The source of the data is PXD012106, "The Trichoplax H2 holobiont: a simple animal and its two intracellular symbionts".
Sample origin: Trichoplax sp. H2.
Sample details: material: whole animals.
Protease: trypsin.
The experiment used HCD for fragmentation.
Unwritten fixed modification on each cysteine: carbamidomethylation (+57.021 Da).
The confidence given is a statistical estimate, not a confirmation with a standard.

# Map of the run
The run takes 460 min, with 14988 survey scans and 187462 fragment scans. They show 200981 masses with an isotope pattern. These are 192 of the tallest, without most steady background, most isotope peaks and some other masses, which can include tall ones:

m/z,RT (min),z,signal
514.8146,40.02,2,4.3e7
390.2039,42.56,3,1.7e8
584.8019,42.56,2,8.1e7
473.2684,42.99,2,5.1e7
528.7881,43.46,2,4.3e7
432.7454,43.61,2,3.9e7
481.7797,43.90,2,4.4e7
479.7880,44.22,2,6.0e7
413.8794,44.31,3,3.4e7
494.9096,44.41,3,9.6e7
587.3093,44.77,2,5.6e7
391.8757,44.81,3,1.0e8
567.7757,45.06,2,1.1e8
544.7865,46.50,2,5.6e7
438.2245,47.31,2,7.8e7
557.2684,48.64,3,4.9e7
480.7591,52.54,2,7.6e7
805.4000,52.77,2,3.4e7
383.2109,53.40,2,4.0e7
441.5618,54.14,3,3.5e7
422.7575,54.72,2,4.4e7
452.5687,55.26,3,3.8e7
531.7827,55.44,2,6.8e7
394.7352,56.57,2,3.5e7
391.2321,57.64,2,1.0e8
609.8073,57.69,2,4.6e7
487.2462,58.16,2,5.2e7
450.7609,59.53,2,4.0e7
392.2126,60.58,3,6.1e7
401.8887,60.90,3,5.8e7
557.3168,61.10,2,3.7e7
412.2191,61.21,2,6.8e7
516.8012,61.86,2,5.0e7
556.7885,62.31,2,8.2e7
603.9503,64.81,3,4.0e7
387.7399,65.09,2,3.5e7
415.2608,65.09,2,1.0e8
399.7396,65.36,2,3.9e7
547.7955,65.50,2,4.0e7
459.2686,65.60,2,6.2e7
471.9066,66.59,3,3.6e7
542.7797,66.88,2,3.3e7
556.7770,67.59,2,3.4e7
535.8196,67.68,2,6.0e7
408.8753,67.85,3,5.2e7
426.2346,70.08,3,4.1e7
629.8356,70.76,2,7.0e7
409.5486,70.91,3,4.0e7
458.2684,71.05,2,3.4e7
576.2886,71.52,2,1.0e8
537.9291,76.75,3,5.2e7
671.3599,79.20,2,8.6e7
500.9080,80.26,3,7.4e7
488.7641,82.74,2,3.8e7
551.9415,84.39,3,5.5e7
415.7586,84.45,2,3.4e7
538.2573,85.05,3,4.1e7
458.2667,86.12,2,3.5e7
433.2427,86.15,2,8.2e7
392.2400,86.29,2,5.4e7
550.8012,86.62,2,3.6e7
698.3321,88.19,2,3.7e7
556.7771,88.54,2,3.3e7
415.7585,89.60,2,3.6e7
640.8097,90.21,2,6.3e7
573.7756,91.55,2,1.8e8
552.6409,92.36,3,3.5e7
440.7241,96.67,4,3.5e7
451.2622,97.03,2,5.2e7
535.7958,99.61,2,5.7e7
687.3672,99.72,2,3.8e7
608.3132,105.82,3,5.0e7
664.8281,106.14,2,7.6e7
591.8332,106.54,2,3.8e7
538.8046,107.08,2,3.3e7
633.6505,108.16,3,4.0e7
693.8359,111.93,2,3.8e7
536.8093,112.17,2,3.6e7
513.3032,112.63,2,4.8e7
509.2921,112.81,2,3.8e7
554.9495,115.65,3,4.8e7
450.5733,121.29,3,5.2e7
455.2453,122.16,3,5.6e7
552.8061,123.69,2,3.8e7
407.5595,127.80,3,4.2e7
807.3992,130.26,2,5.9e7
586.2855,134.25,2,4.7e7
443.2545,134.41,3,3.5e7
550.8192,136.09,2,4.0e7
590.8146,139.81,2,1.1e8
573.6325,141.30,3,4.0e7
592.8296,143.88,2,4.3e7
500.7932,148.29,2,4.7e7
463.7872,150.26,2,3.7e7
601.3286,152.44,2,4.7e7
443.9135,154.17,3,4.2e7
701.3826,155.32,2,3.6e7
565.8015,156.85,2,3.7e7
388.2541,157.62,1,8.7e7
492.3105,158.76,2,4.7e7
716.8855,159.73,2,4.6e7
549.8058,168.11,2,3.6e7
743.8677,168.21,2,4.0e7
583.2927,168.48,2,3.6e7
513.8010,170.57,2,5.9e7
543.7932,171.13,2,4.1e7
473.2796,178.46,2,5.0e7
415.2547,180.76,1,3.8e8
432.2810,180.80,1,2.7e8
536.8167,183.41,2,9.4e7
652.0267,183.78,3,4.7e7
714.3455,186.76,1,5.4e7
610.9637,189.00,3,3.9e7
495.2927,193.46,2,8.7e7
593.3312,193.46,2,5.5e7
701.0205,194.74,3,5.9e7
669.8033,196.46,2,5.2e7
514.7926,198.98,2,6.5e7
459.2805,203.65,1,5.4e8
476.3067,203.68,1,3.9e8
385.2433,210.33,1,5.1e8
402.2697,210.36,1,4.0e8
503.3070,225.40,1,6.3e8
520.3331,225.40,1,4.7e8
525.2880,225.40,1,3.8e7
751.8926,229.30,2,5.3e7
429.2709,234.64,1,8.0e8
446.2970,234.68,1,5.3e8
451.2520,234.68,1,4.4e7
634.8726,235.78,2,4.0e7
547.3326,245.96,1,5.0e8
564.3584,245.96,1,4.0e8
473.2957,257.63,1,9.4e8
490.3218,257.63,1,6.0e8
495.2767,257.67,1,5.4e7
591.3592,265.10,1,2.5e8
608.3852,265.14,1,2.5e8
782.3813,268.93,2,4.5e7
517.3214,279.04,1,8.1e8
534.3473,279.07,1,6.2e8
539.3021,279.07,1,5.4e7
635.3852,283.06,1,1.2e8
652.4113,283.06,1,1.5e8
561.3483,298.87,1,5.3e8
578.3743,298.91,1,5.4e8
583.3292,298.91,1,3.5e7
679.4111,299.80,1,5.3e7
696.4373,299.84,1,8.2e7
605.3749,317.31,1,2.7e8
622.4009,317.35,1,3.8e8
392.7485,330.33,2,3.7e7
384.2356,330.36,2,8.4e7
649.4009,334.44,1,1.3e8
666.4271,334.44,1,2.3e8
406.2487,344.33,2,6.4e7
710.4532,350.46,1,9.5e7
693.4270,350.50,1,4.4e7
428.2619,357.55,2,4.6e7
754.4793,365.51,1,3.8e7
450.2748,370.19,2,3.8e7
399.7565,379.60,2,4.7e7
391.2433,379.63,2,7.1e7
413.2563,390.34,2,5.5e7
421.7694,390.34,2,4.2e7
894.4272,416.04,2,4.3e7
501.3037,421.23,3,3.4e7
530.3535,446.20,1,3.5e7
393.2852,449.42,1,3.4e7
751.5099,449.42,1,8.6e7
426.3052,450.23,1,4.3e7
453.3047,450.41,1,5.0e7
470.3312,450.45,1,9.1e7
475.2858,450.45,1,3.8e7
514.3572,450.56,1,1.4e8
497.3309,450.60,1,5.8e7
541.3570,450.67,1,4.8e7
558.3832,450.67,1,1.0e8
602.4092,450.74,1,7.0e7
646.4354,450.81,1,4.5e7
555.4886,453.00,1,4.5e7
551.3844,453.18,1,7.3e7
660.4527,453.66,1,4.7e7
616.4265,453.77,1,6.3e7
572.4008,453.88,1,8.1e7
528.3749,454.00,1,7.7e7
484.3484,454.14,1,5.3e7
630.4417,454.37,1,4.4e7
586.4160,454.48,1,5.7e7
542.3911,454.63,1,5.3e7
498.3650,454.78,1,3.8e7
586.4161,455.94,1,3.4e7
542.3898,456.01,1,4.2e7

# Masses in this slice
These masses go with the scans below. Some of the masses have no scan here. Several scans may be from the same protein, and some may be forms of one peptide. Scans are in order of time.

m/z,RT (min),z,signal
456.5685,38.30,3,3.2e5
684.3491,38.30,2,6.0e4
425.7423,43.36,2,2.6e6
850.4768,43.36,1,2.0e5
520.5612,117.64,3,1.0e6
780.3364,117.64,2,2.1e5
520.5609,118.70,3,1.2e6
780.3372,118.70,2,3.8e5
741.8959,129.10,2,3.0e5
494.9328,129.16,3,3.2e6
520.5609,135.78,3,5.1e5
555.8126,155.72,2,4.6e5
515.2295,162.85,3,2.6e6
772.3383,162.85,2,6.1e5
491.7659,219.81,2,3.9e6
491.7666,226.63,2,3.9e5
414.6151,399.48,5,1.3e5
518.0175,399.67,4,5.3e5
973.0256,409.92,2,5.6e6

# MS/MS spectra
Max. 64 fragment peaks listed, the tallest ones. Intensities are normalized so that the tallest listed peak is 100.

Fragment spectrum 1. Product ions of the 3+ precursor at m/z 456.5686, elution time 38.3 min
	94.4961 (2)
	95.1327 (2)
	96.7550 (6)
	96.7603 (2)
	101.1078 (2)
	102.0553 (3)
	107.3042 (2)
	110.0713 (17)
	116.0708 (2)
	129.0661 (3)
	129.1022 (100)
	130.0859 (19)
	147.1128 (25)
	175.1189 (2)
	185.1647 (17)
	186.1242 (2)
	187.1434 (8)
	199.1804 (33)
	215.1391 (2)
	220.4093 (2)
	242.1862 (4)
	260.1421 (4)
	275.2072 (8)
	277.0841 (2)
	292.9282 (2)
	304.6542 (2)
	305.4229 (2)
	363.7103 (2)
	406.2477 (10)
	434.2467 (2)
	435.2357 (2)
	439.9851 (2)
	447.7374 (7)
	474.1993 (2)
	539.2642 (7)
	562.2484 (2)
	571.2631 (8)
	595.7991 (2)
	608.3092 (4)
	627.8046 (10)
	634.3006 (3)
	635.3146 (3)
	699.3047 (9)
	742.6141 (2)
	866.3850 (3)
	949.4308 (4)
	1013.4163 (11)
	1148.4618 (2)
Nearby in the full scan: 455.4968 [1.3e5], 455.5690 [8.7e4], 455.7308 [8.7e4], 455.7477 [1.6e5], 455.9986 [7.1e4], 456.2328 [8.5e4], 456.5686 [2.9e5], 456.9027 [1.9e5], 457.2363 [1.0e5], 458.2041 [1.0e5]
Assignments: 147.1128: y1 +K, 275.2072: y2 +K, 406.2477: y3 +M, 608.3092: y5 +SD, 304.6542: y5++, 866.3850: y7 +EE, 1013.4163: y8 +M[+15.9949], 571.2631: y9++ +K, 627.8046: y10++ +I, 129.1022: y1-H2O, 130.0859: y1-NH3, 949.4308: y8-CH4SO, 539.2642: y9-CH4SO++, 199.1804: a2, 435.2357: prec-CH4SO+++, 101.1078: immonium K, 102.0553: immonium E
Candidate: IIKM[+15.9949]EESDMKK
Match confidence: very strong, 99%
Also possible: none

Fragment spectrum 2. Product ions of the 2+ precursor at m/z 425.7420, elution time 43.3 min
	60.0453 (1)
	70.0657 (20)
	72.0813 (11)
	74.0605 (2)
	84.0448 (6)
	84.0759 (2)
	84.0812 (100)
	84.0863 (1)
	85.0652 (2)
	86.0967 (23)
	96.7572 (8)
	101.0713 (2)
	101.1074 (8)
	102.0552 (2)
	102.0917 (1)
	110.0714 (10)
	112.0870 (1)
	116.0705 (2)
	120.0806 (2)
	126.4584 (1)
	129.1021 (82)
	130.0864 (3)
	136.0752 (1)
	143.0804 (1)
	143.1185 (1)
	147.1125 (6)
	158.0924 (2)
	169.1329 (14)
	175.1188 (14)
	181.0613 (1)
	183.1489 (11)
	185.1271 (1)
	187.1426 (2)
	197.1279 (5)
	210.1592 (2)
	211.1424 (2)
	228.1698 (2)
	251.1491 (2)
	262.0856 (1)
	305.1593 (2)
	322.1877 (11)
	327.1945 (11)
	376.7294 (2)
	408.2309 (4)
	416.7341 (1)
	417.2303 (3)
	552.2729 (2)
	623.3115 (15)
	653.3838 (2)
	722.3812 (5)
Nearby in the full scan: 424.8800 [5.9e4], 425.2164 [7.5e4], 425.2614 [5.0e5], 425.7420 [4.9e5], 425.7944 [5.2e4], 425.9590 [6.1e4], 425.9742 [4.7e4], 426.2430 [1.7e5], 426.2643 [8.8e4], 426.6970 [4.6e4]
Assignments: 175.1188: y1 +R, 322.1877: y2 +F, 552.2729: y4 +TE, 623.3115: y5 +A, 722.3812: y6 +V, 228.1698: b2 +KV, 158.0924: y1-NH3, 305.1593: y2-NH3, 210.1592: b2-H2O, 211.1424: b2-NH3, 101.1074: a1, 416.7341: prec-H2O++, 417.2303: prec-NH3++, 72.0813: immonium V, 74.0605: immonium T, 84.0448: immonium E-H2O, 84.0812: immonium K-NH3, 102.0552: immonium E, 112.0870: immonium R-NH3, 120.0806: immonium F
Candidate: KVATEFR
Match confidence: very strong, 99%
Also possible: none

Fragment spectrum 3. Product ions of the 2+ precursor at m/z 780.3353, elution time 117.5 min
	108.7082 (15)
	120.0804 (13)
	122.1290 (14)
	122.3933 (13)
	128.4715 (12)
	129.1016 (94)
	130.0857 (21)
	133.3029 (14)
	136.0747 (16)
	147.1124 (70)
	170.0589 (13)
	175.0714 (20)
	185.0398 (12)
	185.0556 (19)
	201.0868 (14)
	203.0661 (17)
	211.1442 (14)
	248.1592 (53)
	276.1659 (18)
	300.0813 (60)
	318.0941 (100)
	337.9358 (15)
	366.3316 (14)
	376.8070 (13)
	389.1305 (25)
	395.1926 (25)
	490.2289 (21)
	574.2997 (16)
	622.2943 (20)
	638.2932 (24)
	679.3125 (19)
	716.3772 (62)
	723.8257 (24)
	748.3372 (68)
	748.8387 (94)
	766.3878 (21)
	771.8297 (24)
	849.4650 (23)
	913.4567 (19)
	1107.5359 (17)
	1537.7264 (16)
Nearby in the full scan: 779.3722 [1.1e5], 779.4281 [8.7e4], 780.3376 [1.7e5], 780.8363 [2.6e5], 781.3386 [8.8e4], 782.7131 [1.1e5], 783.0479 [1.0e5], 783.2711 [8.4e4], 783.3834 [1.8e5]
Assignments: 147.1124: y1 +K, 248.1592: y2 +T, 395.1926: y3 +M[+15.9949], 638.2932: y5 +GW, 766.3878: y6 +K, 913.4567: y7 +F, 679.3125: y11++, 203.0661: b2 +DS, 318.0941: b3 +D, 389.1305: b4 +A, 129.1016: y1-H2O, 130.0857: y1-NH3, 574.2997: y5-CH4SO, 849.4650: y7-CH4SO, 185.0556: b2-H2O, 300.0813: b3-H2O, 175.0714: a2, 748.3372: prec-CH4SO++, 771.8297: prec-NH3++, 201.0868: internal AE, 120.0804: immonium F, 748.8387: prec-CH4SO++ M+1
Candidate: DSDAEEFKGWM[+15.9949]TK
Match confidence: very strong, 99%
Also possible: none

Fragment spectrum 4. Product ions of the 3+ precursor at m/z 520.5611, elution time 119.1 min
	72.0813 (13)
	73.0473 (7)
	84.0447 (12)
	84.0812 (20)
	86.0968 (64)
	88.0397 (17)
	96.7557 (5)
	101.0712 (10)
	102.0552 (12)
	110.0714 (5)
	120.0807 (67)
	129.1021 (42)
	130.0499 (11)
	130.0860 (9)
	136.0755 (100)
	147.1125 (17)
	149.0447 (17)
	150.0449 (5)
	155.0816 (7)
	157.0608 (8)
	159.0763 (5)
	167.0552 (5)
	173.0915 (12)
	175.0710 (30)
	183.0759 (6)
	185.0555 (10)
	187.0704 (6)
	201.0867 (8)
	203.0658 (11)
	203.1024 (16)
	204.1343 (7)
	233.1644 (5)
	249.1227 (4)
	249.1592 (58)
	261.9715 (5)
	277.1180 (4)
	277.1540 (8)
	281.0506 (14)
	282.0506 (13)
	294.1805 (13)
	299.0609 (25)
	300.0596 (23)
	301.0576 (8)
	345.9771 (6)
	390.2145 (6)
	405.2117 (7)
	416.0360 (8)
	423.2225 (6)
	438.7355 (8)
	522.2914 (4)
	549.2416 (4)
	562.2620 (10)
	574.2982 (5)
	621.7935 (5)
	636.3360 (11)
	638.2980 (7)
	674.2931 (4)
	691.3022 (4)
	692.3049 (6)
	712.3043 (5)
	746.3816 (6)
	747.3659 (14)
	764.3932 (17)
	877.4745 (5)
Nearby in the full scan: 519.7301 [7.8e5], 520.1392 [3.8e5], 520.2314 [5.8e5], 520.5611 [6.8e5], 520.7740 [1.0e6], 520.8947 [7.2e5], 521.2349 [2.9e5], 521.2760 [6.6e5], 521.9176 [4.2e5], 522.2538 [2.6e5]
The same neutral mass as scan 3, at another charge, but 2 min later. The peaks in common include scan 3's b2, y1 and y5.
Assignments: 147.1125: y1 +K, 638.2980: y5, 621.7935: y10++, 203.0658: b2 +DS, 129.1021: y1-H2O, 130.0860: y1-NH3, 574.2982: y5-CH4SO, 185.0555: b2-H2O, 88.0397: a1, 175.0710: a2, 84.0447: immonium E-H2O, 84.0812: immonium K-NH3, 102.0552: immonium E, 120.0807: immonium F
Candidate: DSDAEEFKGWM[+15.9949]TK
Match confidence: strong, 90%
Also possible: none
Likely also present: YLQNVEFK [z=2] - 277.1540: b2, 294.1805: y2, 405.2117: b3, 423.2225: y3, 522.2914: y4, 636.3360: y5, 747.3659: b6, 764.3932: y6, 877.4745: y7

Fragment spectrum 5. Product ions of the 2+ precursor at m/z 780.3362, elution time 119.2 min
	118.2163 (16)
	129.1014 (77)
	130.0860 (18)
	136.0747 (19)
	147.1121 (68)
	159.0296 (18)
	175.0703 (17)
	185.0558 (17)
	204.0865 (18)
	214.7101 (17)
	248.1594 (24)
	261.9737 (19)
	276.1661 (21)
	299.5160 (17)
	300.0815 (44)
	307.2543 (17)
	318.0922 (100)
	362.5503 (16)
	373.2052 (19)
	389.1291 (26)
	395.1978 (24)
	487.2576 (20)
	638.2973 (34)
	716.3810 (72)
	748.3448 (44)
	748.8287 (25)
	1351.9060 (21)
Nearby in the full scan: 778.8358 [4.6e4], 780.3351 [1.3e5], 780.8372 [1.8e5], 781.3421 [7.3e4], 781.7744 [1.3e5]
Same precursor as scan 3, but 2 min later. Recurring here: that scan's b3, b4, y1, y2, y3 and y5.
Assignments: 147.1121: y1 +K, 248.1594: y2 +T, 395.1978: y3 +M[+15.9949], 638.2973: y5 +GW, 318.0922: b3 +DSD, 389.1291: b4 +A, 129.1014: y1-H2O, 130.0860: y1-NH3, 185.0558: b2-H2O, 300.0815: b3-H2O, 175.0703: a2
Candidate: DSDAEEFKGWM[+15.9949]TK
Match confidence: very strong, 99%
Also possible: none

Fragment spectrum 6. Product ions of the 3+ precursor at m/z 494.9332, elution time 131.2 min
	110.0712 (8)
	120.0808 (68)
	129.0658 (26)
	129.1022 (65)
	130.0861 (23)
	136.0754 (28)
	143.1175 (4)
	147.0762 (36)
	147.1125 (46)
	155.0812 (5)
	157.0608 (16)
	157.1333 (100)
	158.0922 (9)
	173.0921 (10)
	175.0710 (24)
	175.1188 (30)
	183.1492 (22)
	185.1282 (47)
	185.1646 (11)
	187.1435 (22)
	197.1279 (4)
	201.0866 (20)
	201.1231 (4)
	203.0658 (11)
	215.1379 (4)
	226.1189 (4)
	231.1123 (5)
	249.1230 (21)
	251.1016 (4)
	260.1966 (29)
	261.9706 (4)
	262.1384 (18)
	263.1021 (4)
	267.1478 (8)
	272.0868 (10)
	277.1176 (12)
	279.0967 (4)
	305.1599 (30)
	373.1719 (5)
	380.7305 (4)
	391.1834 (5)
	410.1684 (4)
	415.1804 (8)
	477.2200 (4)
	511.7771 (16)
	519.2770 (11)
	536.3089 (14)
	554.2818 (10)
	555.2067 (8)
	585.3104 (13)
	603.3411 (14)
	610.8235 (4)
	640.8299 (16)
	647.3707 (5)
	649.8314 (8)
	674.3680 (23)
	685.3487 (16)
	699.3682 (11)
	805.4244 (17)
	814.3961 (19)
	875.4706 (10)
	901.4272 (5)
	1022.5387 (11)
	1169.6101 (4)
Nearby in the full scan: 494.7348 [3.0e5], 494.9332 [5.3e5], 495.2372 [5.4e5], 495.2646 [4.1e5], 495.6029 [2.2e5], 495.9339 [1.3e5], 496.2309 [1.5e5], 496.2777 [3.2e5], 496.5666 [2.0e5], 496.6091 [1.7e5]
Assignments: 147.1125: y1 +K, 262.1384: y2 +D, 391.1834: y3 +E, 519.2770: y4 +K, 647.3707: y5 +K, 380.7305: y6++ +I, 875.4706: y7 +D, 1022.5387: y8 +F, 511.7771: y8++, 1169.6101: y9 +F, 585.3104: y9++, 649.8314: y10++ +E, 685.3487: y11++ +A, 185.1282: b2 +LA, 129.1022: y1-H2O, 130.0861: y1-NH3, 373.1719: y3-H2O, 640.8299: y10-H2O++, 157.1333: a2, 410.1684: internal FFD, 120.0808: immonium F
Candidate: LAEFFDIKKEDK
Match confidence: very strong, 99%
Also possible: none

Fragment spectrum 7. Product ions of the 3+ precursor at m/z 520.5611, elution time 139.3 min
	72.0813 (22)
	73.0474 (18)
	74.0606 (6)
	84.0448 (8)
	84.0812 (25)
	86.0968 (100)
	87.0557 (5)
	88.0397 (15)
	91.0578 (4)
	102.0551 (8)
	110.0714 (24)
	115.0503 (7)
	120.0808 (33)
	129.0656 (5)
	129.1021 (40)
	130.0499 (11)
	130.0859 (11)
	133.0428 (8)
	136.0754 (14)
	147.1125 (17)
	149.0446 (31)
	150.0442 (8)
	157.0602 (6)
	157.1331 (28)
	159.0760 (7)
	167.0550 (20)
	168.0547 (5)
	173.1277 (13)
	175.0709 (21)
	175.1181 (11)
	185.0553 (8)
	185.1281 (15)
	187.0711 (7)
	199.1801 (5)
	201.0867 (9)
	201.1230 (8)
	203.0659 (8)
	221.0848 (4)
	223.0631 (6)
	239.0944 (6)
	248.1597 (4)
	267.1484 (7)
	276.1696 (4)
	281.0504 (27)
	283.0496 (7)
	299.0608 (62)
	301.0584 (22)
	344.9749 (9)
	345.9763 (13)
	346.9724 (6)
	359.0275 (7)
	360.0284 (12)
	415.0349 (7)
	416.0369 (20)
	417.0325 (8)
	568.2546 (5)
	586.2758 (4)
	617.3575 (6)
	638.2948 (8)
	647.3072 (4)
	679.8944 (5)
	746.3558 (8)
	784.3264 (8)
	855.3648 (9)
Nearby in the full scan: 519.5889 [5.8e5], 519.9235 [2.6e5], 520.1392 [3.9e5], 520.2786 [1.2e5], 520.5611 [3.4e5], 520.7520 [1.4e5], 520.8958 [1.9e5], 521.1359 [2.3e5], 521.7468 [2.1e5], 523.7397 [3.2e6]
The same precursor as scan 4, but 20 min later. The peaks in common include scan 4's b2, y1 and y5.
Assignments: 147.1125: y1 +K, 74.0606: y1++, 248.1597: y2 +T, 638.2948: y5 +GWM[+15.9949], 586.2758: y9++, 203.0659: b2 +DS, 129.1021: y1-H2O, 130.0859: y1-NH3, 185.0553: b2-H2O, 88.0397: a1, 175.0709: a2, 84.0448: immonium E-H2O, 84.0812: immonium K-NH3, 102.0551: immonium E, 120.0808: immonium F
Candidate: DSDAEEFKGWM[+15.9949]TK
Match confidence: strong, 90%
Also possible: none

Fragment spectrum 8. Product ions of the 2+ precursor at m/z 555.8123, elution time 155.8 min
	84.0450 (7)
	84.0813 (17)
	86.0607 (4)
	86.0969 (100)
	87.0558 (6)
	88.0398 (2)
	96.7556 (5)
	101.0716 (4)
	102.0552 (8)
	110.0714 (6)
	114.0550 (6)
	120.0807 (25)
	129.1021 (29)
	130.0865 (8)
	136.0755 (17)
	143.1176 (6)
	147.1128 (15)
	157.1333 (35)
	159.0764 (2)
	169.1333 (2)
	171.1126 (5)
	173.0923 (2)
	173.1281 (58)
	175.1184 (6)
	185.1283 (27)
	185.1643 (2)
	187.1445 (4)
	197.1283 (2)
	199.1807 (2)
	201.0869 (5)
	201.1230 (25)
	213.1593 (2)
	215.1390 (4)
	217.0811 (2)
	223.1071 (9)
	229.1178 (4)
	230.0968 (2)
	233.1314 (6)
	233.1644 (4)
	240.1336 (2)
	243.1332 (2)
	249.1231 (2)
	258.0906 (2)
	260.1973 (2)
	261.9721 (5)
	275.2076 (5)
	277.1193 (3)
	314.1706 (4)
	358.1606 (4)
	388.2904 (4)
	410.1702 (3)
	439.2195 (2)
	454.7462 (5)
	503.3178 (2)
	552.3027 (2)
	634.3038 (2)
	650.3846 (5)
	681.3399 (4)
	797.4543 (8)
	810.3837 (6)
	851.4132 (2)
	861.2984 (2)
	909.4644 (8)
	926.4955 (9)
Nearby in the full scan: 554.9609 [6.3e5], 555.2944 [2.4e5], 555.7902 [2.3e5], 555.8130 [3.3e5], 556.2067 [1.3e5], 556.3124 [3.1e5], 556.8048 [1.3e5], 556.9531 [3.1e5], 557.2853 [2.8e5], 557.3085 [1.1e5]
Relative to scan 6, the neutral mass is about 372.17 Da lighter. Recurring here: scan 6's b2 and y1. Shifted by that mass: that scan's y5 to 275.2076 (y2 here), y8 to 650.3846 (y5 here), y9 to 797.4543 (y6 here).
Assignments: 147.1128: y1 +K, 275.2076: y2 +K, 388.2904: y3 +I, 503.3178: y4 +D, 650.3846: y5 +F, 797.4543: y6 +F, 926.4955: y7 +E, 185.1283: b2 +LA, 314.1706: b3 +E, 129.1021: y1-H2O, 130.0865: y1-NH3, 909.4644: y7-NH3, 454.7462: y7-H2O++, 157.1333: a2, 173.0923: internal AE-CO, 201.0869: internal AE, 201.1230: internal DI-CO, 229.1178: internal DI, 249.1231: internal EF-CO, 277.1193: internal EF, 410.1702: internal FFD, 84.0450: immonium E-H2O, 84.0813: immonium K-NH3, 86.0969: immonium L/I, 88.0398: immonium D, 102.0552: immonium E, 120.0807: immonium F
Candidate: LAEFFDIKK
Match confidence: very strong, 99%
Also possible: none

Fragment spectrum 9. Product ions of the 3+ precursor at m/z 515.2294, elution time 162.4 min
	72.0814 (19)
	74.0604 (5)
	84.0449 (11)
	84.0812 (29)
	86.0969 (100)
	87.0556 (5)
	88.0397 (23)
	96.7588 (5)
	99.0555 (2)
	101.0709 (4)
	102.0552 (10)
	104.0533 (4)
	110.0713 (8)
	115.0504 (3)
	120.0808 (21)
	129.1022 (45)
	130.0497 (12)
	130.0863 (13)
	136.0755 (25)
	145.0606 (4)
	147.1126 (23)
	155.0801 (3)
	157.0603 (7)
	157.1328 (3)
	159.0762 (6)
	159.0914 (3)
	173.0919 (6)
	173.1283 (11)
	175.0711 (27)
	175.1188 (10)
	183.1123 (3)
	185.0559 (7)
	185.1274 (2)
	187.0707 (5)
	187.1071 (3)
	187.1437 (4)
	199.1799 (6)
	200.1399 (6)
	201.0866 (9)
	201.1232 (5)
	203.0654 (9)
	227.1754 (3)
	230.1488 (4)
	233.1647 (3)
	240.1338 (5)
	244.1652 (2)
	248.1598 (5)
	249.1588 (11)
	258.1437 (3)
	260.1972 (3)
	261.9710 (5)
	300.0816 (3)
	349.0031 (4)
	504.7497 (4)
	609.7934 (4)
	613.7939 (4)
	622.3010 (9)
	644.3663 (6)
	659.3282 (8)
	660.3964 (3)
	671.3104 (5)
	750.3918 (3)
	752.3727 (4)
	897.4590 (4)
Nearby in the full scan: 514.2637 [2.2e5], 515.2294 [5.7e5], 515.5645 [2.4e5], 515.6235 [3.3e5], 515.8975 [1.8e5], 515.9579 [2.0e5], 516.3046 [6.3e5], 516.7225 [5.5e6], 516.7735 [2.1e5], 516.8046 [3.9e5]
Compared with scan 3, this peptide measures about 15.99 Da lighter. Recurring here: scan 3's b2, y1 and y2. Shifted by that mass, divided by the ion's charge: scan 3's y5 to 622.3010, y6 to 750.3918, y7 to 897.4590, y11++ to 671.3104.
Assignments: 147.1126: y1 +K, 74.0604: y1++, 248.1598: y2 +T, 622.3010: y5 +GWM, 750.3918: y6 +K, 897.4590: y7 +F, 613.7939: y10++ +AEE, 671.3104: y11++ +D, 203.0654: b2 +DS, 129.1022: y1-H2O, 130.0863: y1-NH3, 230.1488: y2-H2O, 504.7497: y8-H2O++, 185.0559: b2-H2O, 300.0816: b3-H2O, 88.0397: a1, 175.0711: a2, 84.0449: immonium E-H2O, 84.0812: immonium K-NH3, 102.0552: immonium E, 104.0533: immonium M, 120.0808: immonium F, 159.0914: immonium W
Candidate: DSDAEEFKGWMTK
Match confidence: very strong, 99%
Also possible: none

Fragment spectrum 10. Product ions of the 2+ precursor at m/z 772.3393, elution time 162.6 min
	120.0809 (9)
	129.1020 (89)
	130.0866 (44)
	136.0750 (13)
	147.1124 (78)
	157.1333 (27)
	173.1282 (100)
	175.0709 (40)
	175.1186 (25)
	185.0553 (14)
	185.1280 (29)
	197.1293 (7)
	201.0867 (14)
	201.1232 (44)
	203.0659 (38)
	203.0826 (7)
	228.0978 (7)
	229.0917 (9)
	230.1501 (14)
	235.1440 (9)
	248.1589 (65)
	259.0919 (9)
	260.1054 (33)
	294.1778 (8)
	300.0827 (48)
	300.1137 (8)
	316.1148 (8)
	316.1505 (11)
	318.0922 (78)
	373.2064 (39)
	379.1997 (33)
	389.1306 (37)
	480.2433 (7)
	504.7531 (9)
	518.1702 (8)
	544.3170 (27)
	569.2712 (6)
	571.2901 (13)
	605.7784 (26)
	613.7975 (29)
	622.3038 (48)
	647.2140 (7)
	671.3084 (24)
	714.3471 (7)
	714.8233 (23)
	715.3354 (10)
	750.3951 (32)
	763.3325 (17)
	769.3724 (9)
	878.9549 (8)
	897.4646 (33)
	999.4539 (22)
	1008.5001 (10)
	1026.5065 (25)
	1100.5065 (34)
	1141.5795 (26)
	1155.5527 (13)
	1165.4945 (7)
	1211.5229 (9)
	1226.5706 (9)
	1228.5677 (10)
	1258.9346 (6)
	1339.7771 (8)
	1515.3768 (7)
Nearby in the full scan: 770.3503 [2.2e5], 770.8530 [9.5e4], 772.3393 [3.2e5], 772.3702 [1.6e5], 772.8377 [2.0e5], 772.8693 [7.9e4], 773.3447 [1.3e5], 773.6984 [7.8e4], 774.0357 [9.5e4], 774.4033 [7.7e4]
The same neutral mass as scan 9, in a different charge state and at about the same time. Shared peaks include that scan's b2, y1, y2, y5, y6, y7, y10++ and y11++.
Assignments: 147.1124: y1 +K, 248.1589: y2 +T, 379.1997: y3 +M, 622.3038: y5 +GW, 750.3951: y6 +K, 897.4646: y7 +F, 1026.5065: y8 +E, 1155.5527: y9 +E, 1226.5706: y10 +A, 613.7975: y10++, 671.3084: y11++ +D, 714.8233: y12++ +S, 203.0659: b2 +DS, 318.0922: b3 +D, 389.1306: b4 +A, 518.1702: b5 +E, 647.2140: b6 +E, 129.1020: y1-H2O, 130.0866: y1-NH3, 230.1501: y2-H2O, 1008.5001: y8-H2O, 504.7531: y8-H2O++, 569.2712: y9-H2O++, 185.0553: b2-H2O, 300.0827: b3-H2O, 175.0709: a2, 763.3325: prec-H2O++, 201.0867: internal AE, 259.0919: internal EE, 316.1148: internal DAE, 120.0809: immonium F
Candidate: DSDAEEFKGWMTK
Match confidence: very strong, 99%
Also possible: none

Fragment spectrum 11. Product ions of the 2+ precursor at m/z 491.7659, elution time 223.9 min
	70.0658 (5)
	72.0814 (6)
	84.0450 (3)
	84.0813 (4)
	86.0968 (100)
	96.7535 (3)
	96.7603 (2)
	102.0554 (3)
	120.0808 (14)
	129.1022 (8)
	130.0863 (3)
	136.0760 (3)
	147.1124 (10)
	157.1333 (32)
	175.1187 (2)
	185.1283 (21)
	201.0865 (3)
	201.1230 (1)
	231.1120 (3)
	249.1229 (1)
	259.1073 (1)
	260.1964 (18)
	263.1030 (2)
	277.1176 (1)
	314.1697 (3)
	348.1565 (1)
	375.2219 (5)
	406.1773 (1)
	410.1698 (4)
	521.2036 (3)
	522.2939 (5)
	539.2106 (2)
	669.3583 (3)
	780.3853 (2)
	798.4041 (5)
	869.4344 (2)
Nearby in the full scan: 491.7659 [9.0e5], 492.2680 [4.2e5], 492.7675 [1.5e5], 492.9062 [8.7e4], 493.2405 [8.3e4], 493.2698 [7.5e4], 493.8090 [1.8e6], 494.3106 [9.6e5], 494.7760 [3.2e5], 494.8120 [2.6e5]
Against scan 8, this peptide measures about 128.09 Da lighter. The peaks in common include that scan's b2, b3 and y1. Moved by the same mass: scan 8's y3 to 260.1964 (y2 here), y4 to 375.2219 (y3 here), y5 to 522.2939 (y4 here), y6 to 669.3583 (y5 here), y7 to 798.4041 (y6 here).
Assignments: 147.1124: y1 +K, 260.1964: y2 +I, 375.2219: y3 +D, 522.2939: y4 +F, 669.3583: y5 +F, 798.4041: y6 +E, 869.4344: y7 +A, 185.1283: b2 +LA, 314.1697: b3 +E, 129.1022: y1-H2O, 130.0863: y1-NH3, 780.3853: y6-H2O, 157.1333: a2, 201.0865: internal AE, 249.1229: internal EF-CO, 259.1073: internal EF-H2O, 263.1030: internal FD, 277.1176: internal EF, 348.1565: internal AEF, 410.1698: internal FFD, 539.2106: internal EFFD, 84.0450: immonium E-H2O, 84.0813: immonium K-NH3, 86.0968: immonium L/I, 102.0554: immonium E, 120.0808: immonium F
Candidate: LAEFFDIK
Match confidence: very strong, 99%
Also possible: none

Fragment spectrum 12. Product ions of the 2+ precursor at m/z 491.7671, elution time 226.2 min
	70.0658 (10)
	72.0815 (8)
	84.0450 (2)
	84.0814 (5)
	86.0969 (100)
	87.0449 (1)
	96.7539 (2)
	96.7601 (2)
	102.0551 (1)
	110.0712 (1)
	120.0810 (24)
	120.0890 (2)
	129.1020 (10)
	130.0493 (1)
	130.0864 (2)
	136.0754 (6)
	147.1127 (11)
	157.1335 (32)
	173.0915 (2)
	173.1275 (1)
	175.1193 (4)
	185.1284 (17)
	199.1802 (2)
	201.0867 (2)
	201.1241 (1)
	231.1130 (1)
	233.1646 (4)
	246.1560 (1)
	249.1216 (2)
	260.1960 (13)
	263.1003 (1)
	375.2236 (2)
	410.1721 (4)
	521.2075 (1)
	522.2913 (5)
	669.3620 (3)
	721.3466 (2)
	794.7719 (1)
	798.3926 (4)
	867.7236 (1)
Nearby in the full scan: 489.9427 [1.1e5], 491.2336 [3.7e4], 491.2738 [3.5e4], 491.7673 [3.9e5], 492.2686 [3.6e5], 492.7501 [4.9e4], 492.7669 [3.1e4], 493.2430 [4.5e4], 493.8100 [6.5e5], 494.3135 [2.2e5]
Same precursor as scan 11, but 2 min later. Recurring here: scan 11's b2, y1, y2, y3, y4 and y5.
Assignments: 147.1127: y1 +K, 260.1960: y2 +I, 375.2236: y3 +D, 522.2913: y4 +F, 669.3620: y5 +F, 185.1284: b2 +LA, 129.1020: y1-H2O, 130.0864: y1-NH3, 157.1335: a2, 173.0915: internal AE-CO, 201.0867: internal AE, 263.1003: internal FD, 410.1721: internal FFD, 84.0450: immonium E-H2O, 84.0814: immonium K-NH3, 86.0969: immonium L/I, 102.0551: immonium E, 120.0810: immonium F
Candidate: LAEFFDIK
Match confidence: very strong, 99%
Also possible: none

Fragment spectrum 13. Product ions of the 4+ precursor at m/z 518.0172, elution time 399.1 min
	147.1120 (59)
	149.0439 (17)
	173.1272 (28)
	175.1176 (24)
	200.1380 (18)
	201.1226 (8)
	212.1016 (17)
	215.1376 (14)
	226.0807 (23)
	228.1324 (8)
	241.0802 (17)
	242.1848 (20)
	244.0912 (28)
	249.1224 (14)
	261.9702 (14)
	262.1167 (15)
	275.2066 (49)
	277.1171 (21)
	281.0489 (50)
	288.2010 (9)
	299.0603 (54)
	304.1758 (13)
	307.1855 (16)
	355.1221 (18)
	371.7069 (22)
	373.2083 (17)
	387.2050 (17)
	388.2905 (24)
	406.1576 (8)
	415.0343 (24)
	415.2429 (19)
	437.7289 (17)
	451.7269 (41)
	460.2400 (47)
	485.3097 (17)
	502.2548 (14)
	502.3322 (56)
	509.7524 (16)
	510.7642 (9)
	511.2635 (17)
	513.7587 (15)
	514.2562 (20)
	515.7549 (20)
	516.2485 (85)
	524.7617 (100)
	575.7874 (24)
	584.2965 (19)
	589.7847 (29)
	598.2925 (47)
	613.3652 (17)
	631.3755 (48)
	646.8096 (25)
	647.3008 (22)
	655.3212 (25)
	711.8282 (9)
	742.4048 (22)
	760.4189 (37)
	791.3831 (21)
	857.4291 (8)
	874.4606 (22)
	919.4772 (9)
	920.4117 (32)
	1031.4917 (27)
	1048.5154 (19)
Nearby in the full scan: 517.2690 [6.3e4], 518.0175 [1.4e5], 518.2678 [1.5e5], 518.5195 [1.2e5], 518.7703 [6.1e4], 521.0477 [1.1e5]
Assignments: 147.1120: y1 +K, 275.2066: y2 +K, 388.2905: y3 +L, 502.3322: y4 +N, 631.3755: y5 +E, 760.4189: y6 +E, 874.4606: y7 +N, 437.7289: y7++, 511.2635: y8++ +F, 575.7874: y9++ +E, 919.4772: b7, 460.2400: b7++, 1048.5154: b8 +E, 524.7617: b8++, 598.2925: b9++ +F, 655.3212: b10++ +N, 485.3097: y4-NH3, 613.3652: y5-H2O, 307.1855: y5-H2O++, 742.4048: y6-H2O, 371.7069: y6-H2O++, 857.4291: y7-NH3, 502.2548: y8-H2O++, 415.2429: b3-NH3, 387.2050: b6-NH3++, 451.7269: b7-NH3++, 1031.4917: b8-NH3, 515.7549: b8-H2O++, 516.2485: b8-NH3++, 589.7847: b9-NH3++, 646.8096: b10-NH3++, 513.7587: prec-NH3++++, 200.1380: internal NL-CO, 212.1016: internal PN, 226.0807: internal NE-H2O, 228.1324: internal NL, 242.1848: internal LK, 244.0912: internal NE, 249.1224: internal FE-CO, 262.1167: internal NF, 277.1171: internal FE, 304.1758: internal FR, 406.1576: internal FEE
Candidate: KFRPNFEEFNEENLKK
Match confidence: very strong, 99%
Also possible: none

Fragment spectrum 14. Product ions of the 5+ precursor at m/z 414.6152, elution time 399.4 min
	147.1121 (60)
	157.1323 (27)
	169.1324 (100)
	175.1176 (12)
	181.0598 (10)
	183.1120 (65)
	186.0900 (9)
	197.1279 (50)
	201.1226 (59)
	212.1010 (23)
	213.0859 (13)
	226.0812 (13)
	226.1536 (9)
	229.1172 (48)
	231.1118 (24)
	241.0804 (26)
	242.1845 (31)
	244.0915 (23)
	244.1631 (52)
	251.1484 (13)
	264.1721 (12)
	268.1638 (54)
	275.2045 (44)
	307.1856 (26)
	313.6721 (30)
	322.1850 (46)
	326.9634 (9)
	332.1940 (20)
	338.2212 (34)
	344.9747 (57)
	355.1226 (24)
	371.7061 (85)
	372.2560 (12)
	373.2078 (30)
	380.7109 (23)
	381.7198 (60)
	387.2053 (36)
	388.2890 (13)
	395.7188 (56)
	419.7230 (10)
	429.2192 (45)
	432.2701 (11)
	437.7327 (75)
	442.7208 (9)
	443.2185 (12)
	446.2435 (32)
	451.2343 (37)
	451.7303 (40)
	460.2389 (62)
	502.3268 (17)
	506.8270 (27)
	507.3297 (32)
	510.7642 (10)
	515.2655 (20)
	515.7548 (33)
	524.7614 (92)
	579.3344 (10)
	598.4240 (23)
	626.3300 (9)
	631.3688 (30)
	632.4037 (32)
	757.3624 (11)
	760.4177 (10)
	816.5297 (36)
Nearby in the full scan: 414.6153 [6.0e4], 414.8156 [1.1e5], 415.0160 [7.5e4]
The same neutral mass as scan 13, at another charge and at about the same time. The peaks in common include that scan's b8++, y1, y2, y3, y4, y5, y6 and y7++.
Assignments: 147.1121: y1 +K, 275.2045: y2 +K, 388.2890: y3 +L, 502.3268: y4 +N, 631.3688: y5 +E, 760.4177: y6 +E, 380.7109: y6++, 437.7327: y7++ +N, 432.2701: b3 +KFR, 322.1850: b5++ +PN, 395.7188: b6++ +F, 460.2389: b7++ +E, 524.7614: b8++ +E, 307.1856: y5-H2O++, 371.7061: y6-H2O++, 429.2192: y7-NH3++, 626.3300: b5-NH3, 313.6721: b5-NH3++, 387.2053: b6-NH3++, 451.2343: b7-H2O++, 451.7303: b7-NH3++, 515.7548: b8-H2O++, 212.1010: internal PN, 226.0812: internal NE-H2O, 242.1845: internal LK, 244.0915: internal NE, 515.2655: internal FRPN
Candidate: KFRPNFEEFNEENLKK
Match confidence: very strong, 99%
Also possible: none

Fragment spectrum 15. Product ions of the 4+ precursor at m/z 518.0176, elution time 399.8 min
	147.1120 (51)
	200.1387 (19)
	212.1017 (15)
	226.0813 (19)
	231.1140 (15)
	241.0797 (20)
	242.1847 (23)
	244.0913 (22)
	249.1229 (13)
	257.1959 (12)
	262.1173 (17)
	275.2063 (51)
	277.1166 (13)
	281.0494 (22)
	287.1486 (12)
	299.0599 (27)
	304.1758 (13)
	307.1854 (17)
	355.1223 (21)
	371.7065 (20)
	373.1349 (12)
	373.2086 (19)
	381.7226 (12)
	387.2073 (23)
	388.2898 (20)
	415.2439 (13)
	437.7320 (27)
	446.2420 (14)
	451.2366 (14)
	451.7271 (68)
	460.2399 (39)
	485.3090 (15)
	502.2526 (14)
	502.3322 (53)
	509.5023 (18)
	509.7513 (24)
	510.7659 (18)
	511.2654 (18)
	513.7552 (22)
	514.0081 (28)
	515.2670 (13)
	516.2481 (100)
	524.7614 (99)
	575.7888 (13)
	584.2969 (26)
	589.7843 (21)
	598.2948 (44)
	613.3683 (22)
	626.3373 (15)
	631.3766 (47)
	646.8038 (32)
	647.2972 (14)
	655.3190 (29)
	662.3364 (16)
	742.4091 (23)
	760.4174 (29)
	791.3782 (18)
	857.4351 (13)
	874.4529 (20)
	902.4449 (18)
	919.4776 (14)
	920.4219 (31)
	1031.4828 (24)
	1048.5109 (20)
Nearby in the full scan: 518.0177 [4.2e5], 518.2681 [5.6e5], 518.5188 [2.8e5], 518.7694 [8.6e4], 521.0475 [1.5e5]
Same precursor as scan 13. Recurring here: that scan's y3, y4, y5, y6, y7, y7++, y8++ and y9++.
Assignments: 147.1120: y1 +K, 275.2063: y2 +K, 388.2898: y3 +L, 502.3322: y4 +N, 631.3766: y5 +E, 760.4174: y6 +E, 874.4529: y7 +N, 437.7320: y7++, 511.2654: y8++ +F, 575.7888: y9++ +E, 919.4776: b7, 460.2399: b7++, 1048.5109: b8 +E, 524.7614: b8++, 598.2948: b9++ +F, 655.3190: b10++ +N, 257.1959: y2-H2O, 485.3090: y4-NH3, 613.3683: y5-H2O, 307.1854: y5-H2O++, 742.4091: y6-H2O, 371.7065: y6-H2O++, 857.4351: y7-NH3, 415.2439: b3-NH3, 626.3373: b5-NH3, 387.2073: b6-NH3++, 902.4449: b7-NH3, 451.2366: b7-H2O++, 451.7271: b7-NH3++, 1031.4828: b8-NH3, 516.2481: b8-NH3++, 589.7843: b9-NH3++, 646.8038: b10-NH3++, 513.7552: prec-NH3++++, 212.1017: internal PN, 226.0813: internal NE-H2O, 242.1847: internal LK, 244.0913: internal NE, 249.1229: internal FE-CO, 262.1173: internal NF, 277.1166: internal FE, 304.1758: internal FR, 355.1223: internal NEE-H2O, 373.1349: internal NEE, 515.2670: internal FRPN, 514.0081: prec-NH3++++ M+1
Candidate: KFRPNFEEFNEENLKK
Match confidence: very strong, 99%
Also possible: none

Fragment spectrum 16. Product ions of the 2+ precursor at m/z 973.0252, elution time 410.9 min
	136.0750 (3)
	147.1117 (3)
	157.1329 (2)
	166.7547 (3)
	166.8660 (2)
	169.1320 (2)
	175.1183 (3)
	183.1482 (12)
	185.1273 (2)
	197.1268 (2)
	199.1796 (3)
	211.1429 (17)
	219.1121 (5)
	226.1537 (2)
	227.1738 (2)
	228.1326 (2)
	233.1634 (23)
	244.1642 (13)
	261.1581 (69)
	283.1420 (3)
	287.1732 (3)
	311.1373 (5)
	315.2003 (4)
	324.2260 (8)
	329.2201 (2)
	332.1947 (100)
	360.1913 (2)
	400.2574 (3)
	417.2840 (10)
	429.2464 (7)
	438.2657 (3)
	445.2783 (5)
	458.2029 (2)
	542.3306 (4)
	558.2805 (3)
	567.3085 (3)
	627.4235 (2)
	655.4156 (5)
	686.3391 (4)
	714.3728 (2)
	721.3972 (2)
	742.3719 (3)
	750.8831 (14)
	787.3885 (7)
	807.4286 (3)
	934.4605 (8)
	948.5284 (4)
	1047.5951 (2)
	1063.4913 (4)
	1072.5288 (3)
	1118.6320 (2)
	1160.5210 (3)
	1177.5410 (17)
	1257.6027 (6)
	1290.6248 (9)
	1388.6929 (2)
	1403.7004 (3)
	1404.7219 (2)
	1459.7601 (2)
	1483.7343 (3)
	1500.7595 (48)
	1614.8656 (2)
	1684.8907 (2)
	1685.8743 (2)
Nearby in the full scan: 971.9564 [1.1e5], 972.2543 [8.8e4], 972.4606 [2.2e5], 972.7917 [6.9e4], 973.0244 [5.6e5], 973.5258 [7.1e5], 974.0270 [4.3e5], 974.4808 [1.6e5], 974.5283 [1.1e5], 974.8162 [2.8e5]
Assignments: 147.1117: y1 +K, 244.1642: y2 +P, 315.2003: y3 +A, 429.2464: y4 +N, 558.2805: y5 +E, 686.3391: y6 +Q, 787.3885: y7 +T, 934.4605: y8 +F, 1063.4913: y9 +E, 1177.5410: y10 +N, 1290.6248: y11 +I, 1403.7004: y12 +L, 1500.7595: y13 +P, 750.8831: y13++, 807.4286: y14++ +L, 1684.8907: y15 +A, 261.1581: b2 +IF, 332.1947: b3 +A, 445.2783: b4 +L, 542.3306: b5 +P, 655.4156: b6 +L, 226.1537: y2-H2O, 1160.5210: y10-NH3, 1483.7343: y13-NH3, 742.3719: y13-NH3++, 233.1634: a2, 417.2840: a4, 627.4235: a6, 157.1329: internal AL-CO, 183.1482: internal LP-CO, 185.1273: internal AL, 199.1796: internal LI-CO, 211.1429: internal LP, 219.1121: internal FA, 227.1738: internal LI, 228.1326: internal IN, 324.2260: internal LPL, 438.2657: internal PLIN, 567.3085: internal PLINE, 714.3728: internal PLINEF
Candidate: IFALPLINEFTQENAPK
Match confidence: very strong, 99%
Also possible: none

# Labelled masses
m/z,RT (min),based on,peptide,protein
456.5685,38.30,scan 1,IIKM[+15.9949]EESDMKK,Protein disulfide-isomerase (B3RMN2)
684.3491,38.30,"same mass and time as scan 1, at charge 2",IIKM[+15.9949]EESDMKK,Protein disulfide-isomerase (B3RMN2)
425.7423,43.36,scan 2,KVATEFR,Protein disulfide-isomerase (B3RMN2)
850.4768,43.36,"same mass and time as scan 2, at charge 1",KVATEFR,Protein disulfide-isomerase (B3RMN2)
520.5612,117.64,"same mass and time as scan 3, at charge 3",DSDAEEFKGWM[+15.9949]TK,Protein disulfide-isomerase (B3RMN2)
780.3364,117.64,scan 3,DSDAEEFKGWM[+15.9949]TK,Protein disulfide-isomerase (B3RMN2)
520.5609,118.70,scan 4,DSDAEEFKGWM[+15.9949]TK,Protein disulfide-isomerase (B3RMN2)
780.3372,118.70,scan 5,DSDAEEFKGWM[+15.9949]TK,Protein disulfide-isomerase (B3RMN2)
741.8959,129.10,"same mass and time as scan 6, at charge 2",LAEFFDIKKEDK,Protein disulfide-isomerase (B3RMN2)
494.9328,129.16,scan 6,LAEFFDIKKEDK,Protein disulfide-isomerase (B3RMN2)
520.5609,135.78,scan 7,DSDAEEFKGWM[+15.9949]TK,Protein disulfide-isomerase (B3RMN2)
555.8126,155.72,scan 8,LAEFFDIKK,Protein disulfide-isomerase (B3RMN2)
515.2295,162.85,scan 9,DSDAEEFKGWMTK,Protein disulfide-isomerase (B3RMN2)
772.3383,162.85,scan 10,DSDAEEFKGWMTK,Protein disulfide-isomerase (B3RMN2)
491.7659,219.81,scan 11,LAEFFDIK,Protein disulfide-isomerase (B3RMN2)
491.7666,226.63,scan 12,LAEFFDIK,Protein disulfide-isomerase (B3RMN2)
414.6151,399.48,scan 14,KFRPNFEEFNEENLKK,Protein disulfide-isomerase (B3RMN2)
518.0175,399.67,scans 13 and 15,KFRPNFEEFNEENLKK,Protein disulfide-isomerase (B3RMN2)
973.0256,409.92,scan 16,IFALPLINEFTQENAPK,Protein disulfide-isomerase (B3RMN2)

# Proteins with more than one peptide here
- Scans 1, 2, 3, 4, 5, 6, 7, 8, 9, 10, 11, 12, 13, 14, 15 and 16: 8 peptides of Protein disulfide-isomerase (TRIADDRAFT_52862, B3RMN2, Trichoplax adhaerens). These scans cover residues 190-202, 211-227, 258-264, 282-293 and 298-323 of its 491 residues.